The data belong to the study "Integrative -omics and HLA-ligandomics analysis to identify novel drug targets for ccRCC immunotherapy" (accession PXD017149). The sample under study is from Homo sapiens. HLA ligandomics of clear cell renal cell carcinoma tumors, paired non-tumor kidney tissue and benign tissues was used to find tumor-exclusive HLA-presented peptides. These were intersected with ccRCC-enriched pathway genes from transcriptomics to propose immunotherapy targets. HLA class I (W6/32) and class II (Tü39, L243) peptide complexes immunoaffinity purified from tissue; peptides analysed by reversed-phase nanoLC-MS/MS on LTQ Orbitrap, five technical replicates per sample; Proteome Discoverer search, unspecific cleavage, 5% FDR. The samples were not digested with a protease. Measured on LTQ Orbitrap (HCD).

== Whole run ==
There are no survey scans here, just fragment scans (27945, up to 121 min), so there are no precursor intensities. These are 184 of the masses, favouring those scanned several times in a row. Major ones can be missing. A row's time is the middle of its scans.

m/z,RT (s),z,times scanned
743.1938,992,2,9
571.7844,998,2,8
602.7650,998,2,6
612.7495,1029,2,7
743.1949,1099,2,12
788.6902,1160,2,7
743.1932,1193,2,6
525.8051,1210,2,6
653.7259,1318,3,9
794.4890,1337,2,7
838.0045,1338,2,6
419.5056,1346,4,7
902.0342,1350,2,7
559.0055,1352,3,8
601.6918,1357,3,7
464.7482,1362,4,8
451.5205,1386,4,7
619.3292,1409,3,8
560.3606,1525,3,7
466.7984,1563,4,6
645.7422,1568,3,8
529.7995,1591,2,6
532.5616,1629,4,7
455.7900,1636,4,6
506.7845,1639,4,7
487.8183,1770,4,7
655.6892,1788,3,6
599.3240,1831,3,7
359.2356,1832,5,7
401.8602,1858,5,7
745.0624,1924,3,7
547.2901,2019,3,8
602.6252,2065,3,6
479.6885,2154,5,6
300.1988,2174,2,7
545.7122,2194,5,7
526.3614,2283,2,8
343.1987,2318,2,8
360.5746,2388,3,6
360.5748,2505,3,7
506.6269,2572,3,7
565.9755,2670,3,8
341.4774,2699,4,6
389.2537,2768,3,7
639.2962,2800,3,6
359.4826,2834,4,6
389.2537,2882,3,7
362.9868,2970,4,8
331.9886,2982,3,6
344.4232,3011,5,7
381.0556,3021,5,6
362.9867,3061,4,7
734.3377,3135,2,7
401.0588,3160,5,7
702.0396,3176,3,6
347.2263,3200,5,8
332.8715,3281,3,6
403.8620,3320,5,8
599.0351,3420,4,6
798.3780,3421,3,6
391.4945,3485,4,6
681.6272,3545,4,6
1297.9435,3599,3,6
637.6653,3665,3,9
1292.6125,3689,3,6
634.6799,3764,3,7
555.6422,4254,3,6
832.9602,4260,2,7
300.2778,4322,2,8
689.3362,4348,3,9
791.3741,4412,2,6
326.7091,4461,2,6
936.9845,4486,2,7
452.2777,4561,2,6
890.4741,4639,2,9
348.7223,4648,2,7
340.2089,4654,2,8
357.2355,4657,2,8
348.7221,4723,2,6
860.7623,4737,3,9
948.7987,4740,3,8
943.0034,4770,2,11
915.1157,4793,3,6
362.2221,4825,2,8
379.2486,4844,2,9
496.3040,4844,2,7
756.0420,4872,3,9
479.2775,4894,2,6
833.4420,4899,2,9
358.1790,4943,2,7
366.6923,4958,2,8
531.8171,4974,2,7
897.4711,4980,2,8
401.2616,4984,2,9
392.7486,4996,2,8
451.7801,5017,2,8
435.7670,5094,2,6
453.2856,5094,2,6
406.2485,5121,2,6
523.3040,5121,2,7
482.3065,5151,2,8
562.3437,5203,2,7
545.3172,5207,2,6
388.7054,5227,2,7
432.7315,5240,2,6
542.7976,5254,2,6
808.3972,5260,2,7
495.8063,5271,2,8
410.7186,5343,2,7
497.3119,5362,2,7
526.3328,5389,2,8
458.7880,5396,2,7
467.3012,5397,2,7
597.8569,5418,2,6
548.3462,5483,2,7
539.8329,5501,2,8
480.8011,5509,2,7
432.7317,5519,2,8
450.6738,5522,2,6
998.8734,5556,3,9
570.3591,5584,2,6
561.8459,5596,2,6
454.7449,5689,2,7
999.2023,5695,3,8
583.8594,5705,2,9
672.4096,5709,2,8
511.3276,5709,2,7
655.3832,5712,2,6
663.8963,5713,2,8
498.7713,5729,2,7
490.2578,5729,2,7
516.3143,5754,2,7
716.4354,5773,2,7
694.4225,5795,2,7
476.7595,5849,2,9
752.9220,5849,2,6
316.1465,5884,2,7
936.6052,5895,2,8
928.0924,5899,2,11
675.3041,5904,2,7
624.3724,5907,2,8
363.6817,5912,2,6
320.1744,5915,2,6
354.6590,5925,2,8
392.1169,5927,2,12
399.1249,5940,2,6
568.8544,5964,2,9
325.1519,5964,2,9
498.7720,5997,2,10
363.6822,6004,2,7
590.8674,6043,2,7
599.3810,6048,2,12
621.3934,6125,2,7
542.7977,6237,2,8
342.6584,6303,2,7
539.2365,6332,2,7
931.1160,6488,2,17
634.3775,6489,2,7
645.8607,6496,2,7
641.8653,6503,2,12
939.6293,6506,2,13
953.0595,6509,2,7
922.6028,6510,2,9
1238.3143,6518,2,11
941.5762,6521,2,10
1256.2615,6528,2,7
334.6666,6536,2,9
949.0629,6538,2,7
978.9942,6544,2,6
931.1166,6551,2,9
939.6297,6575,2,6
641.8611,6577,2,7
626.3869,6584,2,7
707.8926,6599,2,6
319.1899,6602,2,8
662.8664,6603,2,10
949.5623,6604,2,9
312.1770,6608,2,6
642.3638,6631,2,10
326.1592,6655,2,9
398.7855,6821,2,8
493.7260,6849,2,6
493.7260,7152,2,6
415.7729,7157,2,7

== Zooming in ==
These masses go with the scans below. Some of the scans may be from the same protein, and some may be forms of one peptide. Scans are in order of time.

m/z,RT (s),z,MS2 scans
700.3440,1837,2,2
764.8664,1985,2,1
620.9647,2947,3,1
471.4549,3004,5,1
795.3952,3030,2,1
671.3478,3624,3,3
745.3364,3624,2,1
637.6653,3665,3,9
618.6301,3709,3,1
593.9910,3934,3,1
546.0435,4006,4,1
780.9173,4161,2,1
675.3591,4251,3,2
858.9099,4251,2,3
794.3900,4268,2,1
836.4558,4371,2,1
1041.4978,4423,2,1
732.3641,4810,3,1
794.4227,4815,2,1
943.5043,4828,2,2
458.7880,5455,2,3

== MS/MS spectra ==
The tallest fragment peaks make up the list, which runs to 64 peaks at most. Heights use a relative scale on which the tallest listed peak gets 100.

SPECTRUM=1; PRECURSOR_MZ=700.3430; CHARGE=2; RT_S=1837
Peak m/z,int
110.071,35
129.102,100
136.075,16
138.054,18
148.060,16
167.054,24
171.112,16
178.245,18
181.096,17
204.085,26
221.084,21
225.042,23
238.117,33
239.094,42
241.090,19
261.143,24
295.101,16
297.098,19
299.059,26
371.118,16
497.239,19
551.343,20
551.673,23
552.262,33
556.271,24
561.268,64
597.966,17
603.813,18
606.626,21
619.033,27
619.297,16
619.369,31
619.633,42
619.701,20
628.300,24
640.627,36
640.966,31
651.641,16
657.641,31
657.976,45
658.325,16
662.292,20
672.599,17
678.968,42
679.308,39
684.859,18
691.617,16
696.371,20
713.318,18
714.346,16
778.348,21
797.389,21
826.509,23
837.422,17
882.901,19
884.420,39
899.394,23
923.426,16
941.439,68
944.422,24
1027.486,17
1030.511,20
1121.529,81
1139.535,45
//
Explained peaks: y1+ +E (148.060) | y2+ +I (261.143) | b10+ (797.389) | b11+ +S (884.420) | b12+ +G (941.439) | b14+ +PT (1139.535) | b12-H2O+ (923.426) | b14-H2O+ (1121.529) | b14-H2O++ (561.268)
Call: GAQGPKGGSGSGPTIE
Confidence: 90%

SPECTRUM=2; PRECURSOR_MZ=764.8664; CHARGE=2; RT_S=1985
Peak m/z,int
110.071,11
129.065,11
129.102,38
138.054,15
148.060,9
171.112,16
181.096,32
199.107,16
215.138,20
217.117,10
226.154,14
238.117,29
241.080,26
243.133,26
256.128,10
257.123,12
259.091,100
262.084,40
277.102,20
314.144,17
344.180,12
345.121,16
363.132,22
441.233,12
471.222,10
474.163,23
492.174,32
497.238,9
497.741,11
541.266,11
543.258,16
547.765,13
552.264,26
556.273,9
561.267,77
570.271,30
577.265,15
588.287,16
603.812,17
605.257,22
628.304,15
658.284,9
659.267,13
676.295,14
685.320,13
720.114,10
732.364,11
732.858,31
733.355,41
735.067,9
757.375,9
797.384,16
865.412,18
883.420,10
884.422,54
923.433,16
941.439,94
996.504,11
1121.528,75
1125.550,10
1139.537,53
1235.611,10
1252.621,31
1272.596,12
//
Compared with scan 1, this peptide measures about 129.05 Da heavier. The peaks in common include scan 1's b10+, b11+, b12+, b14+ and y1+.
Explained peaks: y1+ +E (148.060) | y2+ +E (277.102) | y5+ +PTI (588.287) | y14+ (1272.596) | b2+ +GA (129.065) | b3+ +Q (257.123) | b4+ +G (314.144) | b10+ (797.384) | b11+ +S (884.422) | b12+ +G (941.439) | b12++ (471.222) | b14+ +PT (1139.537) | b14++ (570.271) | b15+ +I (1252.621) | y2-H2O+ (259.091) | b12-H2O+ (923.433) | b14-H2O+ (1121.528) | b14-H2O++ (561.267) | int PT-CO (171.112) | int PT-H2O (181.096) | int PT (199.107) | int TI (215.138) | int PK (226.154) | int GPT-H2O (238.117) | int IE (243.133) | int GPT (256.128) | int TIE (344.180) | int PTIE (441.233)
Call: GAQGPKGGSGSGPTIEE
Confidence: 99%

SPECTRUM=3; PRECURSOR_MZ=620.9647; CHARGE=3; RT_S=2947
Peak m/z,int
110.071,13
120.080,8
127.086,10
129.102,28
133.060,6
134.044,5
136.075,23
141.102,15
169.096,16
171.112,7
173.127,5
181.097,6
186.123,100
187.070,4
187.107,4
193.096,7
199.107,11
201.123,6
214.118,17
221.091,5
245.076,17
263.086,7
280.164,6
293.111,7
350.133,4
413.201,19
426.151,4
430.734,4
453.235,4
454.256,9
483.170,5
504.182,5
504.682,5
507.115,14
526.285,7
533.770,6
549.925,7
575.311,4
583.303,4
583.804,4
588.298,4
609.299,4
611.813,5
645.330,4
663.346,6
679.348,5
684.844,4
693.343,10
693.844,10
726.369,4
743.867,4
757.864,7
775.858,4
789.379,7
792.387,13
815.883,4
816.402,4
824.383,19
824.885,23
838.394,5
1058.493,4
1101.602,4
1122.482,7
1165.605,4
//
Explained peaks: y1+ +D (134.044) | y2+ +E (263.086) | y3+ +Y (426.151) | y4+ +G (483.170) | y7+ +KQV (838.394) | y9+ +HM(+15.99) (1122.482) | y13++ (775.858) | y14++ +P (824.383) | y14+++ (549.925) | b2+ +NV (214.118) | y2-H2O+ (245.076) | y14-CH4SO++ (792.387) | a2+ (186.123) | int GYE (350.133) | int PTVD (413.201) | int PTVDI (526.285) | int PTVDIH (663.346) | immonium H (110.071) | immonium Y (136.075) | y14++ iso1 (824.885)
Call: NVPTVDIHM(+15.99)KQVGYED
Confidence: 99%

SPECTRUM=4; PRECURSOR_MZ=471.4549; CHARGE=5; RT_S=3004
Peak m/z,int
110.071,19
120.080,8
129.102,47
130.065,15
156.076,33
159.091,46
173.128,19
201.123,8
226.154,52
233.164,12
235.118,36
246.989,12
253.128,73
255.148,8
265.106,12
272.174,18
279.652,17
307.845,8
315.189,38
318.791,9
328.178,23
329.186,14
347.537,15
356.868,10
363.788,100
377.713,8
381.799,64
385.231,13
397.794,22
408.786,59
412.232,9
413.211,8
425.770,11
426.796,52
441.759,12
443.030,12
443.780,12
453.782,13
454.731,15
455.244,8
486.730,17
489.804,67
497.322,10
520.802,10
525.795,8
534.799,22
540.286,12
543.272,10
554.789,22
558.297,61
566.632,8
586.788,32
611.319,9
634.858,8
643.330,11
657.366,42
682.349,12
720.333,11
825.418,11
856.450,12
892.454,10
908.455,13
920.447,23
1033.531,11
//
Explained peaks: y1+ +H (156.076) | y2+ +P (253.128) | y7+ (825.418) | y7++ (413.211) | y8++ +M(+15.99) (486.730) | y9++ +I (543.272) | y10++ +S (586.788) | y11++ +I (643.330) | b5+ (558.297) | b5++ (279.652) | b6+ +V (657.366) | b6++ (329.186) | b7++ +P (377.713) | b8++ +K (441.759) | b9++ +W (534.799) | b9+++ (356.868) | b11++ +IS (634.858) | y2-H2O+ (235.118) | y8-CH4SO+ (908.455) | y8-CH4SO++ (454.731) | y10-CH4SO++ (554.789) | b5-H2O+ (540.286) | b9-H2O++ (525.795) | int PKW (412.232) | immonium H (110.071) | immonium W (159.091)
Call: RKGTDVPKWISIM(+15.99)TERSVPH
Confidence: 99%

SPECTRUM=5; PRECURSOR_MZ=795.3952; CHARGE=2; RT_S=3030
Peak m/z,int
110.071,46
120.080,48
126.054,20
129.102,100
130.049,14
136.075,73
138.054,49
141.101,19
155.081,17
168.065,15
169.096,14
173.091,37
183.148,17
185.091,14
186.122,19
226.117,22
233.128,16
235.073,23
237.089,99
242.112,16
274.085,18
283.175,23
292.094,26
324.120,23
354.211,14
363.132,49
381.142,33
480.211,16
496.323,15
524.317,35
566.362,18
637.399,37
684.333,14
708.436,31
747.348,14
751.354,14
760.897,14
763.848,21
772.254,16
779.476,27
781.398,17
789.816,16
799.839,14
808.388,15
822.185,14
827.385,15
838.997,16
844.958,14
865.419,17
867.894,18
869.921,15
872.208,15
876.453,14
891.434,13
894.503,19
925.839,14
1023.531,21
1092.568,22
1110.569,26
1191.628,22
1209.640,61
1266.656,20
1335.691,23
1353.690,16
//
Explained peaks: y2+ +M(+15.99)A (237.089) | y3+ +S (324.120) | y4+ +G (381.142) | y5+ +V (480.211) | b2+ +AP (169.096) | b3+ +G (226.117) | b4+ +K (354.211) | b6+ +GI (524.317) | b7+ +L (637.399) | b8+ +A (708.436) | b9+ +A (779.476) | b10+ +D (894.503) | b12+ +ES (1110.569) | b13+ +V (1209.640) | b14+ +G (1266.656) | b15+ +S (1353.690) | y2-CH4SO+ (173.091) | y4-H2O+ (363.132) | y16-NH3++ (751.354) | b12-H2O+ (1092.568) | b13-H2O+ (1191.628) | b15-H2O+ (1335.691) | a2+ (141.101) | a6+ (496.323) | int PG (155.081) | int GK (186.122) | int SM(+15.99) (235.073) | int GSM(+15.99)-H2O (274.085) | int PGK (283.175) | int GSM(+15.99) (292.094) | int PGKGIL (566.362)
Call: APGKGILAADESVGSM(+15.99)A
Confidence: 99%

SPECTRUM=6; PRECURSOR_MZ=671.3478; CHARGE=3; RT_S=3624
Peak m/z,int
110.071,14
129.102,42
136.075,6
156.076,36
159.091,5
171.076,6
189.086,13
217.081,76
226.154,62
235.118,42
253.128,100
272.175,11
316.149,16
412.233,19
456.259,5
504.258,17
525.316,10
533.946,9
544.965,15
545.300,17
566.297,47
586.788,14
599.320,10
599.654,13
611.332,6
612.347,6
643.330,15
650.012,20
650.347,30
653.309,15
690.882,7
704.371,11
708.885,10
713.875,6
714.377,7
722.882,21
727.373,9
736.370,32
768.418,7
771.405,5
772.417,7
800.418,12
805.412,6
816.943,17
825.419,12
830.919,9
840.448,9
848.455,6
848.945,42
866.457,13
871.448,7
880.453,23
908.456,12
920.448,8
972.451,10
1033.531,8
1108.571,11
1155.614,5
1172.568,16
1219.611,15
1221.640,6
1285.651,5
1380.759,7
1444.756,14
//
Compared with scan 4, the neutral mass is about 341.22 Da lighter. Shared peaks include that scan's y1+, y2+, y7+, y10++ and y11++. Moved by the same mass: that scan's b5+ to 217.081 (b2+ here), b6+ to 316.149 (b3+ here).
Explained peaks: y1+ +H (156.076) | y2+ +P (253.128) | y7+ (825.419) | y8+ +M(+15.99) (972.451) | y10+ +SI (1172.568) | y10++ (586.788) | y11+ +I (1285.651) | y11++ (643.330) | y12++ +W (736.370) | y13++ +K (800.418) | y14++ +P (848.945) | y14+++ (566.297) | y15+++ +V (599.320) | b2+ +TD (217.081) | b3+ +V (316.149) | b6+ +PKW (727.373) | b14++ (830.919) | b15++ +V (880.453) | y2-H2O+ (235.118) | y8-CH4SO+ (908.456) | y10-CH4SO+ (1108.571) | y11-CH4SO++ (611.332) | y12-CH4SO++ (704.371) | y13-CH4SO++ (768.418) | y14-CH4SO++ (816.943) | b15-H2O++ (871.448) | a2+ (189.086) | prec-CH4SO+++ (650.012) | int PK (226.154) | int PKW (412.233) | int PKWI (525.316) | int PKWIS (612.347) | immonium H (110.071) | immonium W (159.091) | y15+++ iso1 (599.654) | prec-CH4SO+++ iso1 (650.347)
Call: TDVPKWISIM(+15.99)TERSVPH
Confidence: 99%

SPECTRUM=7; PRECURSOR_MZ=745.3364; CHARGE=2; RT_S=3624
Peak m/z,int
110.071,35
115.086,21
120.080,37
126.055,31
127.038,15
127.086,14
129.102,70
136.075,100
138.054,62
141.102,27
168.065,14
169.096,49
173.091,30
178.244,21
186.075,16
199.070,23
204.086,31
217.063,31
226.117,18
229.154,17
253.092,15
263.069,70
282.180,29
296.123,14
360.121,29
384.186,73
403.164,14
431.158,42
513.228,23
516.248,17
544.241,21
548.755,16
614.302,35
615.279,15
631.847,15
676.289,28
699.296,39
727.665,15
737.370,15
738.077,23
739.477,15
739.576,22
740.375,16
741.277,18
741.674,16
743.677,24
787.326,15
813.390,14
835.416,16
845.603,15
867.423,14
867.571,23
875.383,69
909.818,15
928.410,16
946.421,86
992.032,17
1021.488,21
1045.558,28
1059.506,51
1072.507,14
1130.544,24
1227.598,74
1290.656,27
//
Explained peaks: y3+ +HDL (384.186) | y4+ +E (513.228) | y5+ +Y (676.289) | y7+ +AQ (875.383) | y8+ +A (946.421) | y9+ +L (1059.506) | y10+ +A (1130.544) | y11+ +P (1227.598) | y11++ (614.302) | b2+ +M(+15.99)D (263.069) | b3+ +P (360.121) | b4+ +A (431.158) | b5+ +L (544.241) | b6+ +A (615.279) | y6-NH3+ (787.326) | y8-H2O+ (928.410) | b2-CH4SO+ (199.070) | b3-CH4SO+ (296.123) | a4+ (403.164) | a5+ (516.248) | int PA-CO (141.102) | int PA (169.096) | int HD (253.092) | int PAL (282.180) | immonium H (110.071) | immonium Y (136.075)
Call: M(+15.99)DPALAAQYEHDL
Confidence: 99%

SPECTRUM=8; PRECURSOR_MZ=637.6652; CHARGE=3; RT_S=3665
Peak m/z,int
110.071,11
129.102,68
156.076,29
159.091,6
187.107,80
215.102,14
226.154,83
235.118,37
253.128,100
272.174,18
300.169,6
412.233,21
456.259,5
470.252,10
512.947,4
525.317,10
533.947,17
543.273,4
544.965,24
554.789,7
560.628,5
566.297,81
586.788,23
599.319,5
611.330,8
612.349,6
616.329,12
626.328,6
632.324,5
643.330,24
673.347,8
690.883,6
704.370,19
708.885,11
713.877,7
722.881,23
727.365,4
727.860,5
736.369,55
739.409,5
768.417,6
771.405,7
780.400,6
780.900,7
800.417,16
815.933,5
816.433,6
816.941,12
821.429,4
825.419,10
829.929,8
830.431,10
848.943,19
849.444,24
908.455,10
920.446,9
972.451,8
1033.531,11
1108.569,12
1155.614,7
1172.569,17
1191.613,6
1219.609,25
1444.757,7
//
Compared with scan 6, this peptide measures about 101.05 Da lighter. The peaks in common include scan 6's y10+, y10++, y11++, y12++, y13++, y14++, y14+++ and y15+++. Shifted by that mass, divided by the ion's charge: scan 6's b3+ to 215.102 (b2+ here), b6+ to 626.328 (b5+ here), b14++ to 780.400 (b13++ here), b15++ to 829.929 (b14++ here).
Explained peaks: y1+ +H (156.076) | y2+ +P (253.128) | y7+ (825.419) | y8+ +M(+15.99) (972.451) | y9++ +I (543.273) | y10+ +S (1172.569) | y10++ (586.788) | y11++ +I (643.330) | y12++ +W (736.369) | y13++ +K (800.417) | y13+++ (533.947) | y14++ +P (848.943) | y14+++ (566.297) | y15+++ +V (599.319) | b2+ +DV (215.102) | b5+ +PKW (626.328) | b6+ +I (739.409) | b13++ (780.400) | b14++ +V (829.929) | y2-H2O+ (235.118) | y8-CH4SO+ (908.455) | y10-CH4SO+ (1108.569) | y10-CH4SO++ (554.789) | y11-CH4SO++ (611.330) | y12-CH4SO++ (704.370) | y12-H2O++ (727.365) | y12-NH3++ (727.860) | y13-CH4SO++ (768.417) | y14-CH4SO++ (816.941) | a2+ (187.107) | prec-CH4SO+++ (616.329) | int PK (226.154) | int WI-CO (272.174) | int WI (300.169) | int PKW (412.233) | int PKWI (525.317) | int PKWIS (612.349) | immonium H (110.071) | immonium W (159.091) | b13++ iso1 (780.900) | b14++ iso1 (830.431) | y14++ iso1 (849.444)
Call: DVPKWISIM(+15.99)TERSVPH
Confidence: 99%

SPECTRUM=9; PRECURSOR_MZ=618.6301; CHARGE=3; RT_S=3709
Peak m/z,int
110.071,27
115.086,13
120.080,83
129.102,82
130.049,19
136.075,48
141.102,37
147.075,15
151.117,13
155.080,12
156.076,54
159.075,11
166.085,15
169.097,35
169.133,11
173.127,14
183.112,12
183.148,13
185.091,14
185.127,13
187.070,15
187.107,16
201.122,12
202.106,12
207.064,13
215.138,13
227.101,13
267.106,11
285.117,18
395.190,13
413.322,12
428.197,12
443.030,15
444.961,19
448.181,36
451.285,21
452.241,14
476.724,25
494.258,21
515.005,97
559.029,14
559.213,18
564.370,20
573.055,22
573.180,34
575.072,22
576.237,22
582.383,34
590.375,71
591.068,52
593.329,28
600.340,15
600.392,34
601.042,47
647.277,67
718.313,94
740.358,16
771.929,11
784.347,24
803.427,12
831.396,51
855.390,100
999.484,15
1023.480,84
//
Explained peaks: y1+ +H (156.076) | y2+ +E (285.117) | y3+ +Y (448.181) | y4+ +Q (576.237) | y5+ +A (647.277) | y6+ +A (718.313) | y7+ +L (831.396) | y9+ +PA (999.484) | b2+ +AP (169.097) | b4+ +PE (395.190) | b5+ +V (494.258) | b6+ +V (593.329) | b7+ +M(+15.99) (740.358) | b8+ +D (855.390) | b10+ +PA (1023.480) | y2-H2O+ (267.106) | y4-NH3+ (559.213) | a2+ (141.102) | int AL (185.127) | int PE (227.101) | immonium H (110.071) | immonium Y (136.075)
Call: APPEVVM(+15.99)DPALAAQYEH
Confidence: 99%

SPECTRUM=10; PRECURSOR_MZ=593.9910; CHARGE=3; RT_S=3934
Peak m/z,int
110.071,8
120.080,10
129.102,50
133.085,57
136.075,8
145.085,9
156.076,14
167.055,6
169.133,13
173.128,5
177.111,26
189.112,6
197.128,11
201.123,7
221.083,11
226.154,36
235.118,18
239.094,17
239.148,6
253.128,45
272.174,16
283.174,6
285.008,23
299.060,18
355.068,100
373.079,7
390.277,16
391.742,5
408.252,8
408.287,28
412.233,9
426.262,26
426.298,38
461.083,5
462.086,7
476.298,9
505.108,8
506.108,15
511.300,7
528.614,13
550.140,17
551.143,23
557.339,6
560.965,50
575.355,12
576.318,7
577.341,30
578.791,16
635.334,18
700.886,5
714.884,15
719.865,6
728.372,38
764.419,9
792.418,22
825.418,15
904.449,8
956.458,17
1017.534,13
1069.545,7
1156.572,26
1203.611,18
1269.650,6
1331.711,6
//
Relative to scan 8, the neutral mass is about 131.02 Da lighter. Shared peaks include that scan's y1+, y2+ and y7+. Shifted by that mass, divided by the ion's charge: that scan's b13++ to 714.884 (b12++ here), b14++ to 764.419 (b13++ here).
Explained peaks: y1+ +H (156.076) | y2+ +P (253.128) | y7+ (825.418) | y8+ +M (956.458) | y9+ +I (1069.545) | y10+ +S (1156.572) | y10++ (578.791) | y11+ +I (1269.650) | y11++ (635.334) | y12++ +W (728.372) | y13++ +K (792.418) | y13+++ (528.614) | y14+++ +P (560.965) | b2+ +VP (197.128) | b4+ +KW (511.300) | b12++ (714.884) | b13++ +V (764.419) | y2-H2O+ (235.118) | y12-NH3++ (719.865) | a2+ (169.133) | int PKW (412.233) | immonium H (110.071)
Call: VPKWISIMTERSVPH
Confidence: 99%

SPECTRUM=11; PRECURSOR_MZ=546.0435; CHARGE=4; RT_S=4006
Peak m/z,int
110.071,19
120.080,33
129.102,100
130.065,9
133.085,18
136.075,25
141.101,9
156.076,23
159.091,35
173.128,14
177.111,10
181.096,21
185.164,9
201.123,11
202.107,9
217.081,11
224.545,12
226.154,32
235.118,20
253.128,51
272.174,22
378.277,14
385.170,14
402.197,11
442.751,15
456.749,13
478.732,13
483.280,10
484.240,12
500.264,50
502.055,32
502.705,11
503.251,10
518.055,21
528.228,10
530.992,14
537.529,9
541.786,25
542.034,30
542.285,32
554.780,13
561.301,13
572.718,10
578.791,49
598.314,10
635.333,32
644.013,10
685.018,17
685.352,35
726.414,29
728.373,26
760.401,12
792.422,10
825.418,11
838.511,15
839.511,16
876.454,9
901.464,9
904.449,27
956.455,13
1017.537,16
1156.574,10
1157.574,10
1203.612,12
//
Against scan 10, the neutral mass is about 401.19 Da heavier. The peaks in common include that scan's y2+, y7+, y8+, y10+, y10++, y11++, y12++ and y13++. Moved by the same mass: scan 10's b2+ to 598.314 (b6+ here).
Explained peaks: y1+ +H (156.076) | y2+ +P (253.128) | y7+ (825.418) | y8+ +M (956.455) | y8++ (478.732) | y10+ +SI (1156.574) | y10++ (578.791) | y11++ +I (635.333) | y12++ +W (728.373) | y13++ +K (792.422) | y18+++ (685.018) | b4+ (402.197) | b6+ +VP (598.314) | b7+ +K (726.414) | b8++ +W (456.749) | y2-H2O+ (235.118) | b4-NH3+ (385.170) | b5-NH3+ (484.240) | prec-NH3++++ (541.786) | immonium H (110.071) | immonium W (159.091) | prec-NH3++++ iso1 (542.034) | prec-NH3++++ iso2 (542.285) | y18+++ iso1 (685.352) | y10+ iso1 (1157.574)
Call: KGTDVPKWISIMTERSVPH
Confidence: 99%

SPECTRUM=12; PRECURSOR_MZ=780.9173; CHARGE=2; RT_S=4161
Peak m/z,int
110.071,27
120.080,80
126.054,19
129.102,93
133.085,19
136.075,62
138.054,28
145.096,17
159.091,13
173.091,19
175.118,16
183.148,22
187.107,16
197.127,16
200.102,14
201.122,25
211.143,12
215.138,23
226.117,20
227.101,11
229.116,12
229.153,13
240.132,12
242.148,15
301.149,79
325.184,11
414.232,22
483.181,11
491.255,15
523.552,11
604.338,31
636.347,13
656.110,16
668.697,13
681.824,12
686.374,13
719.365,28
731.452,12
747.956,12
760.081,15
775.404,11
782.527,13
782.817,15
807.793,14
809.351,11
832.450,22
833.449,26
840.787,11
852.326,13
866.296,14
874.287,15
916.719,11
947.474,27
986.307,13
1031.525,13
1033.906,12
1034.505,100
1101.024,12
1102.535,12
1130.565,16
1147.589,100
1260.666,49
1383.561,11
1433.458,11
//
Explained peaks: y1+ +R (175.118) | y4+ +TSQ (491.255) | y5+ +L (604.338) | y6+ +D (719.365) | y7+ +L (832.450) | y8+ +D (947.474) | y9+ +S (1034.505) | y10+ +L (1147.589) | y11+ +I (1260.666) | b2+ +TA (173.091) | b3+ +Q (301.149) | b4+ +I (414.232) | y10-NH3+ (1130.565) | a2+ (145.096)
Call: TAQILSDLDLTSQR
Confidence: 99%

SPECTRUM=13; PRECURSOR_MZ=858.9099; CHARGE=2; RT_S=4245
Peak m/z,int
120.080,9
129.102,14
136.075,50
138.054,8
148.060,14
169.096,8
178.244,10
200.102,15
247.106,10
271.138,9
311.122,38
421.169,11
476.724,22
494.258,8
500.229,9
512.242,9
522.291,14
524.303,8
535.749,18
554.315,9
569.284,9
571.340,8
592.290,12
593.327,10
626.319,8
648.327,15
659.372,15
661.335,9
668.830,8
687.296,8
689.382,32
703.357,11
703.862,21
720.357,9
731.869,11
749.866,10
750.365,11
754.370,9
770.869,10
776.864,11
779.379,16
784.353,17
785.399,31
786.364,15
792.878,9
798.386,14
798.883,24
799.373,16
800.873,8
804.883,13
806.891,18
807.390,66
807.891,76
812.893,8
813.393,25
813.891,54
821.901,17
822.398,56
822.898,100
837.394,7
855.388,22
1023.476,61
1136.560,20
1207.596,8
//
Against scan 9, this peptide measures about 137.06 Da lighter. The peaks in common include that scan's b2+, b5+, b6+, b8+ and b10+. Shifted by that mass: that scan's y2+ to 148.060 (y1+ here), y3+ to 311.122 (y2+ here).
Explained peaks: y1+ +E (148.060) | y2+ +Y (311.122) | b2+ +AP (169.096) | b5+ +PEV (494.258) | b6+ +V (593.327) | b8+ +M(+15.99)D (855.388) | b10+ +PA (1023.476) | b11+ +L (1136.560) | b12+ +A (1207.596) | y3-H2O+ (421.169) | int AAQ (271.138) | int PPEVV (522.291) | int PEVVM(+15.99)D (687.296) | immonium Y (136.075)
Call: APPEVVM(+15.99)DPALAAQYE
Confidence: 99%

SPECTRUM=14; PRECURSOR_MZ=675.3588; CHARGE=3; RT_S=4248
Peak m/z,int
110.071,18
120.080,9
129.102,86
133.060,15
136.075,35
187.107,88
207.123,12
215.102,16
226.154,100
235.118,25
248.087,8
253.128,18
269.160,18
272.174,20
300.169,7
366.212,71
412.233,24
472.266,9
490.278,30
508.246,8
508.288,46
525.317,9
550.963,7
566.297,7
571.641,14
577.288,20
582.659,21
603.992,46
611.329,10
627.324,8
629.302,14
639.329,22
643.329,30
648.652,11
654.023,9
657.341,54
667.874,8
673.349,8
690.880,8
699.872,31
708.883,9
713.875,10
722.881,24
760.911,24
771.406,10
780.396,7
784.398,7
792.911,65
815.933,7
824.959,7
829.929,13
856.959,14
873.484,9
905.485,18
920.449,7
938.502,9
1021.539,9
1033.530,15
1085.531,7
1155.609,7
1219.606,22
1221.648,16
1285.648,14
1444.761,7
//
Against scan 8, this peptide measures about 113.08 Da heavier. Shared peaks include scan 8's b2+, b13++ and b14++. Moved by the same mass: that scan's y1+ to 269.160 (y2+ here), y2+ to 366.212 (y3+ here), y7+ to 938.502 (y8+ here), y8+ to 1085.531 (y9+ here), y10+ to 1285.648 (y11+ here).
Explained peaks: y2+ +HL (269.160) | y3+ +P (366.212) | y8+ (938.502) | y9+ +M(+15.99) (1085.531) | y11+ +SI (1285.648) | y11++ (643.329) | y12++ +I (699.872) | y13++ +W (792.911) | y14++ +K (856.959) | y14+++ (571.641) | y15++ +P (905.485) | y15+++ (603.992) | b2+ +DV (215.102) | b13++ (780.396) | b14++ +V (829.929) | y9-CH4SO+ (1021.539) | y11-CH4SO+ (1221.648) | y11-CH4SO++ (611.329) | y12-CH4SO++ (667.874) | y13-CH4SO++ (760.911) | y13-NH3++ (784.398) | y14-CH4SO++ (824.959) | y15-CH4SO++ (873.484) | a2+ (187.107) | prec-CH4SO+++ (654.023) | int PKW (412.233) | int PKWI (525.317) | immonium H (110.071)
Call: DVPKWISIM(+15.99)TERSVPHL
Confidence: 99%

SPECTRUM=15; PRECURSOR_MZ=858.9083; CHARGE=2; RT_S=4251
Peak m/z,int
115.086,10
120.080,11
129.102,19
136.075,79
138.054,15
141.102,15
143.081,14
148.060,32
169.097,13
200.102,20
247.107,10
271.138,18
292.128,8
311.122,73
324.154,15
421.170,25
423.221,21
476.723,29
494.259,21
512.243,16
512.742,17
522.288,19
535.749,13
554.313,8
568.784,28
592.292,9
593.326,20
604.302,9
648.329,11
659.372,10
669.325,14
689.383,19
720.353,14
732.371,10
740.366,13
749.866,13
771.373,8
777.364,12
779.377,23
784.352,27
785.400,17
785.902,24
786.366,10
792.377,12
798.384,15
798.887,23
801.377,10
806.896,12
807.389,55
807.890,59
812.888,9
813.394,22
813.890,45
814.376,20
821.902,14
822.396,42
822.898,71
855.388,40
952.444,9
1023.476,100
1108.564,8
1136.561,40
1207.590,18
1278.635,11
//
The same precursor as scan 13 and at about the same time. The peaks in common include that scan's b5+, b6+, b8+, b10+, b11+, b12+, y1+ and y2+.
Explained peaks: y1+ +E (148.060) | y2+ +Y (311.122) | b2+ +AP (169.097) | b5+ +PEV (494.259) | b6+ +V (593.326) | b7+ +M(+15.99) (740.366) | b8+ +D (855.388) | b9+ +P (952.444) | b10+ +A (1023.476) | b11+ +L (1136.561) | b12+ +A (1207.590) | b13+ +A (1278.635) | y3-H2O+ (421.170) | a2+ (141.102) | a11+ (1108.564) | int AAQ (271.138) | int PPE (324.154) | int PPEV (423.221) | int PPEVV (522.288) | int PPEVVM(+15.99) (669.325) | immonium Y (136.075)
Call: APPEVVM(+15.99)DPALAAQYE
Confidence: 95%

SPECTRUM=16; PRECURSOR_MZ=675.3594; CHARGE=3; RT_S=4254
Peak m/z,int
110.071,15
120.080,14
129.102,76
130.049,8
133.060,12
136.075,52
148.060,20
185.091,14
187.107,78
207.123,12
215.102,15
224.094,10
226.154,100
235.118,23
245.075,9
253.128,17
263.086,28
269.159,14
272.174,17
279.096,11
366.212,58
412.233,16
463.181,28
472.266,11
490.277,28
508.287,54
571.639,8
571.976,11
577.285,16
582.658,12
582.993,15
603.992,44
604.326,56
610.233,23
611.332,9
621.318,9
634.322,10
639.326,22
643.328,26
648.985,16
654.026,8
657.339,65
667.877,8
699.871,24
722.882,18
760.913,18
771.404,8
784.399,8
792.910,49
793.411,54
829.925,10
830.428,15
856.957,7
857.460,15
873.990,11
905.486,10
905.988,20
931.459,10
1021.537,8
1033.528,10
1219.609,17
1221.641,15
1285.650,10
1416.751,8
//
The same precursor as scan 14 and at about the same time. Shared peaks include that scan's y11+, y11++, y12++, y13++, y14++, y14+++, y15++ and y15+++.
Explained peaks: y2+ +HL (269.159) | y3+ +P (366.212) | y11+ (1285.650) | y11++ (643.328) | y12++ +I (699.871) | y13++ +W (792.910) | y14++ +K (856.957) | y14+++ (571.639) | y15++ +P (905.486) | y15+++ (603.992) | b2+ +DV (215.102) | b14++ (829.925) | y9-CH4SO+ (1021.537) | y11-CH4SO++ (611.332) | y11-H2O++ (634.322) | y13-CH4SO++ (760.913) | y13-NH3++ (784.399) | a2+ (187.107) | prec-CH4SO+++ (654.026) | int PKW (412.233) | immonium H (110.071) | y14+++ iso1 (571.976) | y15+++ iso1 (604.326) | y13++ iso1 (793.411) | b14++ iso1 (830.428) | y14++ iso1 (857.460) | y15++ iso1 (905.988)
Call: DVPKWISIM(+15.99)TERSVPHL
Confidence: 90%

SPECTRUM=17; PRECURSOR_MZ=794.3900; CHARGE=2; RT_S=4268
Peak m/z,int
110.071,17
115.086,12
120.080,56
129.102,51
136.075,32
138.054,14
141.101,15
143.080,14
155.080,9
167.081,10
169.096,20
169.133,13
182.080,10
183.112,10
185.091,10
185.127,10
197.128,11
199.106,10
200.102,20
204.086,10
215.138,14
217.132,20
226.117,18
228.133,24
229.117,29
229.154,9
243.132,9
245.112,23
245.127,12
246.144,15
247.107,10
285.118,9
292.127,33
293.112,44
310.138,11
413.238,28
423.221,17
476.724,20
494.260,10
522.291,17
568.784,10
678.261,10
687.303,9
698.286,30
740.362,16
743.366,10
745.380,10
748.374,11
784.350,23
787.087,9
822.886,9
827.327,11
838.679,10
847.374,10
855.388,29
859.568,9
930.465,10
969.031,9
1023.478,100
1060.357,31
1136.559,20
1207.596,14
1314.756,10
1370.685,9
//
Against scan 15, this peptide measures about 129.04 Da lighter. Recurring here: that scan's b2+, b5+, b7+, b8+, b10+, b11+ and b12+. Moved by the same mass: that scan's y2+ to 182.080 (y1+ here).
Explained peaks: y1+ +Y (182.080) | y2+ +Q (310.138) | b2+ +AP (169.096) | b5+ +PEV (494.260) | b7+ +VM(+15.99) (740.362) | b8+ +D (855.388) | b10+ +PA (1023.478) | b11+ +L (1136.559) | b12+ +A (1207.596) | y2-H2O+ (292.127) | y2-NH3+ (293.112) | a2+ (141.101) | int PPEV (423.221) | int PPEVV (522.291) | int PEVVM(+15.99)D (687.303) | immonium Y (136.075)
Call: APPEVVM(+15.99)DPALAAQY
Confidence: 99%

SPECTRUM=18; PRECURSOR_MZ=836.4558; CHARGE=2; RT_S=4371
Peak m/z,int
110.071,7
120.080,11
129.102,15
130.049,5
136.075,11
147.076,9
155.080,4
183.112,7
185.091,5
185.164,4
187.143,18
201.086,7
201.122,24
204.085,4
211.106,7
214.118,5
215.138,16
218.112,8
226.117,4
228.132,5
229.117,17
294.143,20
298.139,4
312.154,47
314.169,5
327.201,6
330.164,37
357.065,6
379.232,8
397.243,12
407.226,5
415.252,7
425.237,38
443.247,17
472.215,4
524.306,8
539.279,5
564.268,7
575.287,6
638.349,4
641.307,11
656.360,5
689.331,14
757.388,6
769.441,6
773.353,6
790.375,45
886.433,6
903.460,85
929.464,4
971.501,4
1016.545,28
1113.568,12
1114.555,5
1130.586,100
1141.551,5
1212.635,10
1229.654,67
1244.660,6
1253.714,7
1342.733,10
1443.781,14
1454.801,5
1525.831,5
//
Explained peaks: y1+ +Q (147.076) | y2+ +A (218.112) | y5+ +RSN (575.287) | y6+ +N (689.331) | y7+ +T (790.375) | y8+ +L (903.460) | y9+ +I (1016.545) | y10+ +N (1130.586) | y11+ +V (1229.654) | y12+ +I (1342.733) | y13+ +T (1443.781) | b2+ +EV (229.117) | b3+ +T (330.164) | b4+ +I (443.247) | b6+ +VN (656.360) | b7+ +I (769.441) | b11+ (1253.714) | b13+ +SN (1454.801) | b14+ +A (1525.831) | y1-NH3+ (130.049) | y2-NH3+ (201.086) | y7-NH3+ (773.353) | y8-NH3+ (886.433) | y10-NH3+ (1113.568) | y11-NH3+ (1212.635) | b2-H2O+ (211.106) | b3-H2O+ (312.154) | b4-H2O+ (425.237) | b5-H2O+ (524.306) | b6-H2O+ (638.349) | a2+ (201.122) | a4+ (415.252) | int TI-CO (187.143) | int VN (214.118) | int TI (215.138) | int NI (228.132) | int IVN (327.201)
Call: EVTIVNILTNRSNAQ
Confidence: 99%

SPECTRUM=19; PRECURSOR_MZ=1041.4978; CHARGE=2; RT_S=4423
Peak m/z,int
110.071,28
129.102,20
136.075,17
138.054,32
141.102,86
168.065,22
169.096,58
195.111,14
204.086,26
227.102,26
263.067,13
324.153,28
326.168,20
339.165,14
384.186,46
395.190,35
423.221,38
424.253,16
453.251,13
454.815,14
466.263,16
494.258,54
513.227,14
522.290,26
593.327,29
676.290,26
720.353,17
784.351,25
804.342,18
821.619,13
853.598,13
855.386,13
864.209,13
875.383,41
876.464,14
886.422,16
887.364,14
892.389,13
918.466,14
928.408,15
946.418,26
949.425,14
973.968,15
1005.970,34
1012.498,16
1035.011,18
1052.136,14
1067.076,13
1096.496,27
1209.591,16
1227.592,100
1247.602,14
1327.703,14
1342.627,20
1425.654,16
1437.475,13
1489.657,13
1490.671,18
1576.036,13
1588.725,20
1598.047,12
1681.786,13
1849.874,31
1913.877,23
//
Relative to scan 9, the neutral mass is about 228.11 Da heavier. Recurring here: that scan's b2+, b4+, b5+, b6+ and b8+. Shifted by that mass: scan 9's y1+ to 384.186 (y3+ here), y2+ to 513.227 (y4+ here), y3+ to 676.290 (y5+ here), y4+ to 804.342 (y6+ here), y5+ to 875.383 (y7+ here).
Explained peaks: y3+ +HDL (384.186) | y4+ +E (513.227) | y5+ +Y (676.290) | y6+ +Q (804.342) | y7+ +A (875.383) | y8+ +A (946.418) | y11+ +PAL (1227.592) | y12+ +D (1342.627) | y13+ +M(+15.99) (1489.657) | y14+ +V (1588.725) | y17+ +PEV (1913.877) | y18++ +P (1005.970) | b2+ +AP (169.096) | b4+ +PE (395.190) | b5+ +V (494.258) | b6+ +V (593.327) | b8+ +M(+15.99)D (855.386) | y8-H2O+ (928.408) | y11-H2O+ (1209.591) | y13-CH4SO+ (1425.654) | y18-CH4SO++ (973.968) | b16-NH3+ (1681.786) | a2+ (141.102) | a5+ (466.263) | int PP (195.111) | int PE (227.102) | int M(+15.99)D (263.067) | int PPE (324.153) | int PEV (326.168) | int PPEV (423.221) | int PALAA (424.253) | int PPEVV (522.290) | immonium H (110.071) | immonium Y (136.075) | y13+ iso1 (1490.671)
Call: APPEVVM(+15.99)DPALAAQYEHDL
Confidence: 99%

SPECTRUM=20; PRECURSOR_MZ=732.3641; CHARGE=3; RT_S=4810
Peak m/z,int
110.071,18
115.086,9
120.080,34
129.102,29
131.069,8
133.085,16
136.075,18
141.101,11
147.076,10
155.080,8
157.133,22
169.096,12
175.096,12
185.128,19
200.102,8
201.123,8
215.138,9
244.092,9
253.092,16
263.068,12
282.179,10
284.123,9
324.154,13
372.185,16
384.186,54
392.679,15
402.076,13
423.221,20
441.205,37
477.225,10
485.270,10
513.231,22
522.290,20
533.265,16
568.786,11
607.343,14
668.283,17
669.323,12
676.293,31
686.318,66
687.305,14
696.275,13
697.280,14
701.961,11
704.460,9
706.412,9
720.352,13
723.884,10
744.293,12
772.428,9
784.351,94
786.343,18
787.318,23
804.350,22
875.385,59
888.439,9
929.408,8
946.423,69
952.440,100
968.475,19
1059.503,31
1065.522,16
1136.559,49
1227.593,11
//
Relative to scan 19, this peptide measures about 113.09 Da heavier. Shared peaks include scan 19's y3+, y4+, y5+, y6+, y7+, y8+ and y11+. Shifted by that mass: scan 19's b2+ to 282.179 (b3+ here), b5+ to 607.343 (b6+ here), b6+ to 706.412 (b7+ here), b8+ to 968.475 (b9+ here).
Explained peaks: y3+ +HDL (384.186) | y4+ +E (513.231) | y5+ +Y (676.293) | y6+ +Q (804.350) | y7+ +A (875.385) | y8+ +A (946.423) | y9+ +L (1059.503) | y11+ +PA (1227.593) | b2+ +LA (185.128) | b3+ +P (282.179) | b6+ +PEV (607.343) | b7+ +V (706.412) | b9+ +M(+15.99)D (968.475) | b10+ +P (1065.522) | b11+ +A (1136.559) | y6-H2O+ (786.343) | y6-NH3+ (787.318) | a2+ (157.133) | int AP-CO (141.101) | int AP (169.096) | int AQ (200.102) | int HD (253.092) | int M(+15.99)D (263.068) | int DPA (284.123) | int PPE (324.154) | int PPEV (423.221) | int PPEVV (522.290) | int PPEVVM(+15.99) (669.323) | immonium H (110.071) | immonium Y (136.075)
Call: LAPPEVVM(+15.99)DPALAAQYEHDL
Confidence: 99%

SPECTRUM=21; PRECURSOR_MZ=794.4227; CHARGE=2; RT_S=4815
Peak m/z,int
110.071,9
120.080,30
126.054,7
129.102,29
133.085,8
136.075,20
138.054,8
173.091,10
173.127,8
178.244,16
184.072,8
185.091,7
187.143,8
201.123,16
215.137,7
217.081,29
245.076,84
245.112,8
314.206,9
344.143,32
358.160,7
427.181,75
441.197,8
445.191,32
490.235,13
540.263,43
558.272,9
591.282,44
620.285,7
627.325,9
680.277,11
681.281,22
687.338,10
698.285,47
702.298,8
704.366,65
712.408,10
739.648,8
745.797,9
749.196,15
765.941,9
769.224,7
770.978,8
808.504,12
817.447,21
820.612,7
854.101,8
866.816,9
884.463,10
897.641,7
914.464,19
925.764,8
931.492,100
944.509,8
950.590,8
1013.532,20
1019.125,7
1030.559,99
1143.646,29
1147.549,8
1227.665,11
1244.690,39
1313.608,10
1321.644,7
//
Explained peaks: y4+ (490.235) | y5+ +T (591.282) | y6+ +L (704.366) | y7+ +I (817.447) | y8+ +N (931.492) | y9+ +V (1030.559) | y10+ +I (1143.646) | y11+ +T (1244.690) | b2+ +DE (245.076) | b3+ +V (344.143) | b4+ +T (445.191) | b5+ +I (558.272) | b8+ +VNI (884.463) | y6-NH3+ (687.338) | y8-NH3+ (914.464) | y9-NH3+ (1013.532) | y11-NH3+ (1227.665) | b4-H2O+ (427.181) | b5-H2O+ (540.263) | a2+ (217.081) | int VT-CO (173.127) | int TI-CO (187.143) | int VT (201.123) | int TI (215.137) | int VTI (314.206)
Call: DEVTIVNILTNRSN
Confidence: 99%

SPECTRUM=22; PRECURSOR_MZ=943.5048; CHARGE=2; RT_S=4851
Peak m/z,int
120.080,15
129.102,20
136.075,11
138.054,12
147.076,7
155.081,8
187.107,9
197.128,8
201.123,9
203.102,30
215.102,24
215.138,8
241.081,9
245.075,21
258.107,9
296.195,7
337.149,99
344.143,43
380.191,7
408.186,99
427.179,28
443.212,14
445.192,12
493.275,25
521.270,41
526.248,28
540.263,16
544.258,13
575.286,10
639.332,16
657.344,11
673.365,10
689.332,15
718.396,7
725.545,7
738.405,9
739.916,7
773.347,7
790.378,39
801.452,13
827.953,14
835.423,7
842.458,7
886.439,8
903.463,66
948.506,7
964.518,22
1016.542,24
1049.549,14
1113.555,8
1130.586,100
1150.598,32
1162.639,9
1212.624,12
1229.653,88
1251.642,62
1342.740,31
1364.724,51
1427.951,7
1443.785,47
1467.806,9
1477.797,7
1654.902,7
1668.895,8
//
Against scan 18, the neutral mass is about 214.10 Da heavier. Shared peaks include that scan's y6+, y7+, y8+, y9+, y10+, y11+, y12+ and y13+. Shifted by that mass: that scan's b2+ to 443.212 (b4+ here), b3+ to 544.258 (b5+ here), b4+ to 657.344 (b6+ here), b11+ to 1467.806 (b13+ here), b13+ to 1668.895 (b15+ here).
Explained peaks: y1+ +Q (147.076) | y5+ (575.286) | y6+ +N (689.332) | y7+ +T (790.378) | y8+ +L (903.463) | y9+ +I (1016.542) | y10+ +N (1130.586) | y11+ +V (1229.653) | y12+ +I (1342.740) | y13+ +T (1443.785) | b2+ +VD (215.102) | b3+ +E (344.143) | b4+ +V (443.212) | b5+ +T (544.258) | b6+ +I (657.344) | b13+ (1467.806) | b15+ +SN (1668.895) | y7-NH3+ (773.347) | y8-NH3+ (886.439) | y10-NH3+ (1113.555) | y11-NH3+ (1212.624) | b5-H2O+ (526.248) | b6-H2O+ (639.332) | b7-H2O+ (738.405) | a2+ (187.107) | int TI-H2O (197.128) | int VT (201.123) | int TI (215.138) | int DE (245.075) | int DEVT (445.192)
Call: VDEVTIVNILTNRSNAQ
Confidence: 99%

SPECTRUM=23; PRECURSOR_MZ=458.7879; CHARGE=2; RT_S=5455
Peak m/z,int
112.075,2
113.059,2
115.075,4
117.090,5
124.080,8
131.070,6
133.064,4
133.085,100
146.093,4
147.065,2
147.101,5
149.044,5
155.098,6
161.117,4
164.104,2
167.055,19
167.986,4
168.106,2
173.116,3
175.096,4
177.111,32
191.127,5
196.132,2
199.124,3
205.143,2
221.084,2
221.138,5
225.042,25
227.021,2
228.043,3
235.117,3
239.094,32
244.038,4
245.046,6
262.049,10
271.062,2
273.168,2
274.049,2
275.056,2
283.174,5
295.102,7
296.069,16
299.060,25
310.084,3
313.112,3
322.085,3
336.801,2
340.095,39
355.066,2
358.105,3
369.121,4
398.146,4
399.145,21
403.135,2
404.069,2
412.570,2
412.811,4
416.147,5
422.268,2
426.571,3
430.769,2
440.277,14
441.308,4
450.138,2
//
Explained peaks: nothing assigned
Call: unknown

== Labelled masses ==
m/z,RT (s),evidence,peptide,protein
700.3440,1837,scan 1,GAQGPKGGSGSGPTIE,HSPA1A
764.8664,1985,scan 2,GAQGPKGGSGSGPTIEE,HSPA1A
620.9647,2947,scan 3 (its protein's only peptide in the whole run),NVPTVDIHM(+15.99)KQVGYED,PLOD3 (rests on one peptide)
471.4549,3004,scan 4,RKGTDVPKWISIM(+15.99)TERSVPH,ANXA2 (or a close relative)
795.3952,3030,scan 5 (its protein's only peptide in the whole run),APGKGILAADESVGSM(+15.99)A,ALDOC (rests on one peptide)
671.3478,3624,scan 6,TDVPKWISIM(+15.99)TERSVPH,ANXA2 (or a close relative)
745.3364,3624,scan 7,M(+15.99)DPALAAQYEHDL,RAN
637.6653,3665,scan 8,DVPKWISIM(+15.99)TERSVPH,ANXA2 (or a close relative)
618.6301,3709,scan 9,APPEVVM(+15.99)DPALAAQYEH,RAN
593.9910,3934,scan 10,VPKWISIMTERSVPH,ANXA2 (or a close relative)
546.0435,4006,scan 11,KGTDVPKWISIMTERSVPH,ANXA2 (or a close relative)
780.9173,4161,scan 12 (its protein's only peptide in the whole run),TAQILSDLDLTSQR,PLXNB2 (rests on one peptide)
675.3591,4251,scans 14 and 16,DVPKWISIM(+15.99)TERSVPHL,ANXA2 (or a close relative)
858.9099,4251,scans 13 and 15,APPEVVM(+15.99)DPALAAQYE,RAN
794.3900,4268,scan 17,APPEVVM(+15.99)DPALAAQY,RAN
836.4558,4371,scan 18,EVTIVNILTNRSNAQ,ANXA2
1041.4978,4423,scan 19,APPEVVM(+15.99)DPALAAQYEHDL,RAN
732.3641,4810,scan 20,LAPPEVVM(+15.99)DPALAAQYEHDL,RAN
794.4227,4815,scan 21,DEVTIVNILTNRSN,ANXA2
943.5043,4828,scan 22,VDEVTIVNILTNRSNAQ,ANXA2
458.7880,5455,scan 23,"likely a PEG-type polymer or detergent, in a series with steps of C2H4O",-

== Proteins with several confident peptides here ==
- Scans 1 and 2: 2 peptides of Heat shock 70 kDa protein 1A (HSPA1A, P0DMV8). These scans cover residues 623-639 of its 641 residues.
- Scans 4, 6, 8, 10, 11, 14, 16, 18, 21 and 22: 9 peptides of Annexin A2 (ANXA2, P07355). These scans cover residues 51-67 and 205-225 of its 339 residues. 6 of the peptides could also come from a close relative.
- Scans 7, 9, 13, 15, 17, 19 and 20: 6 peptides of GTP-binding nuclear protein Ran (RAN, P62826). These scans cover residues 182-201 of its 216 residues.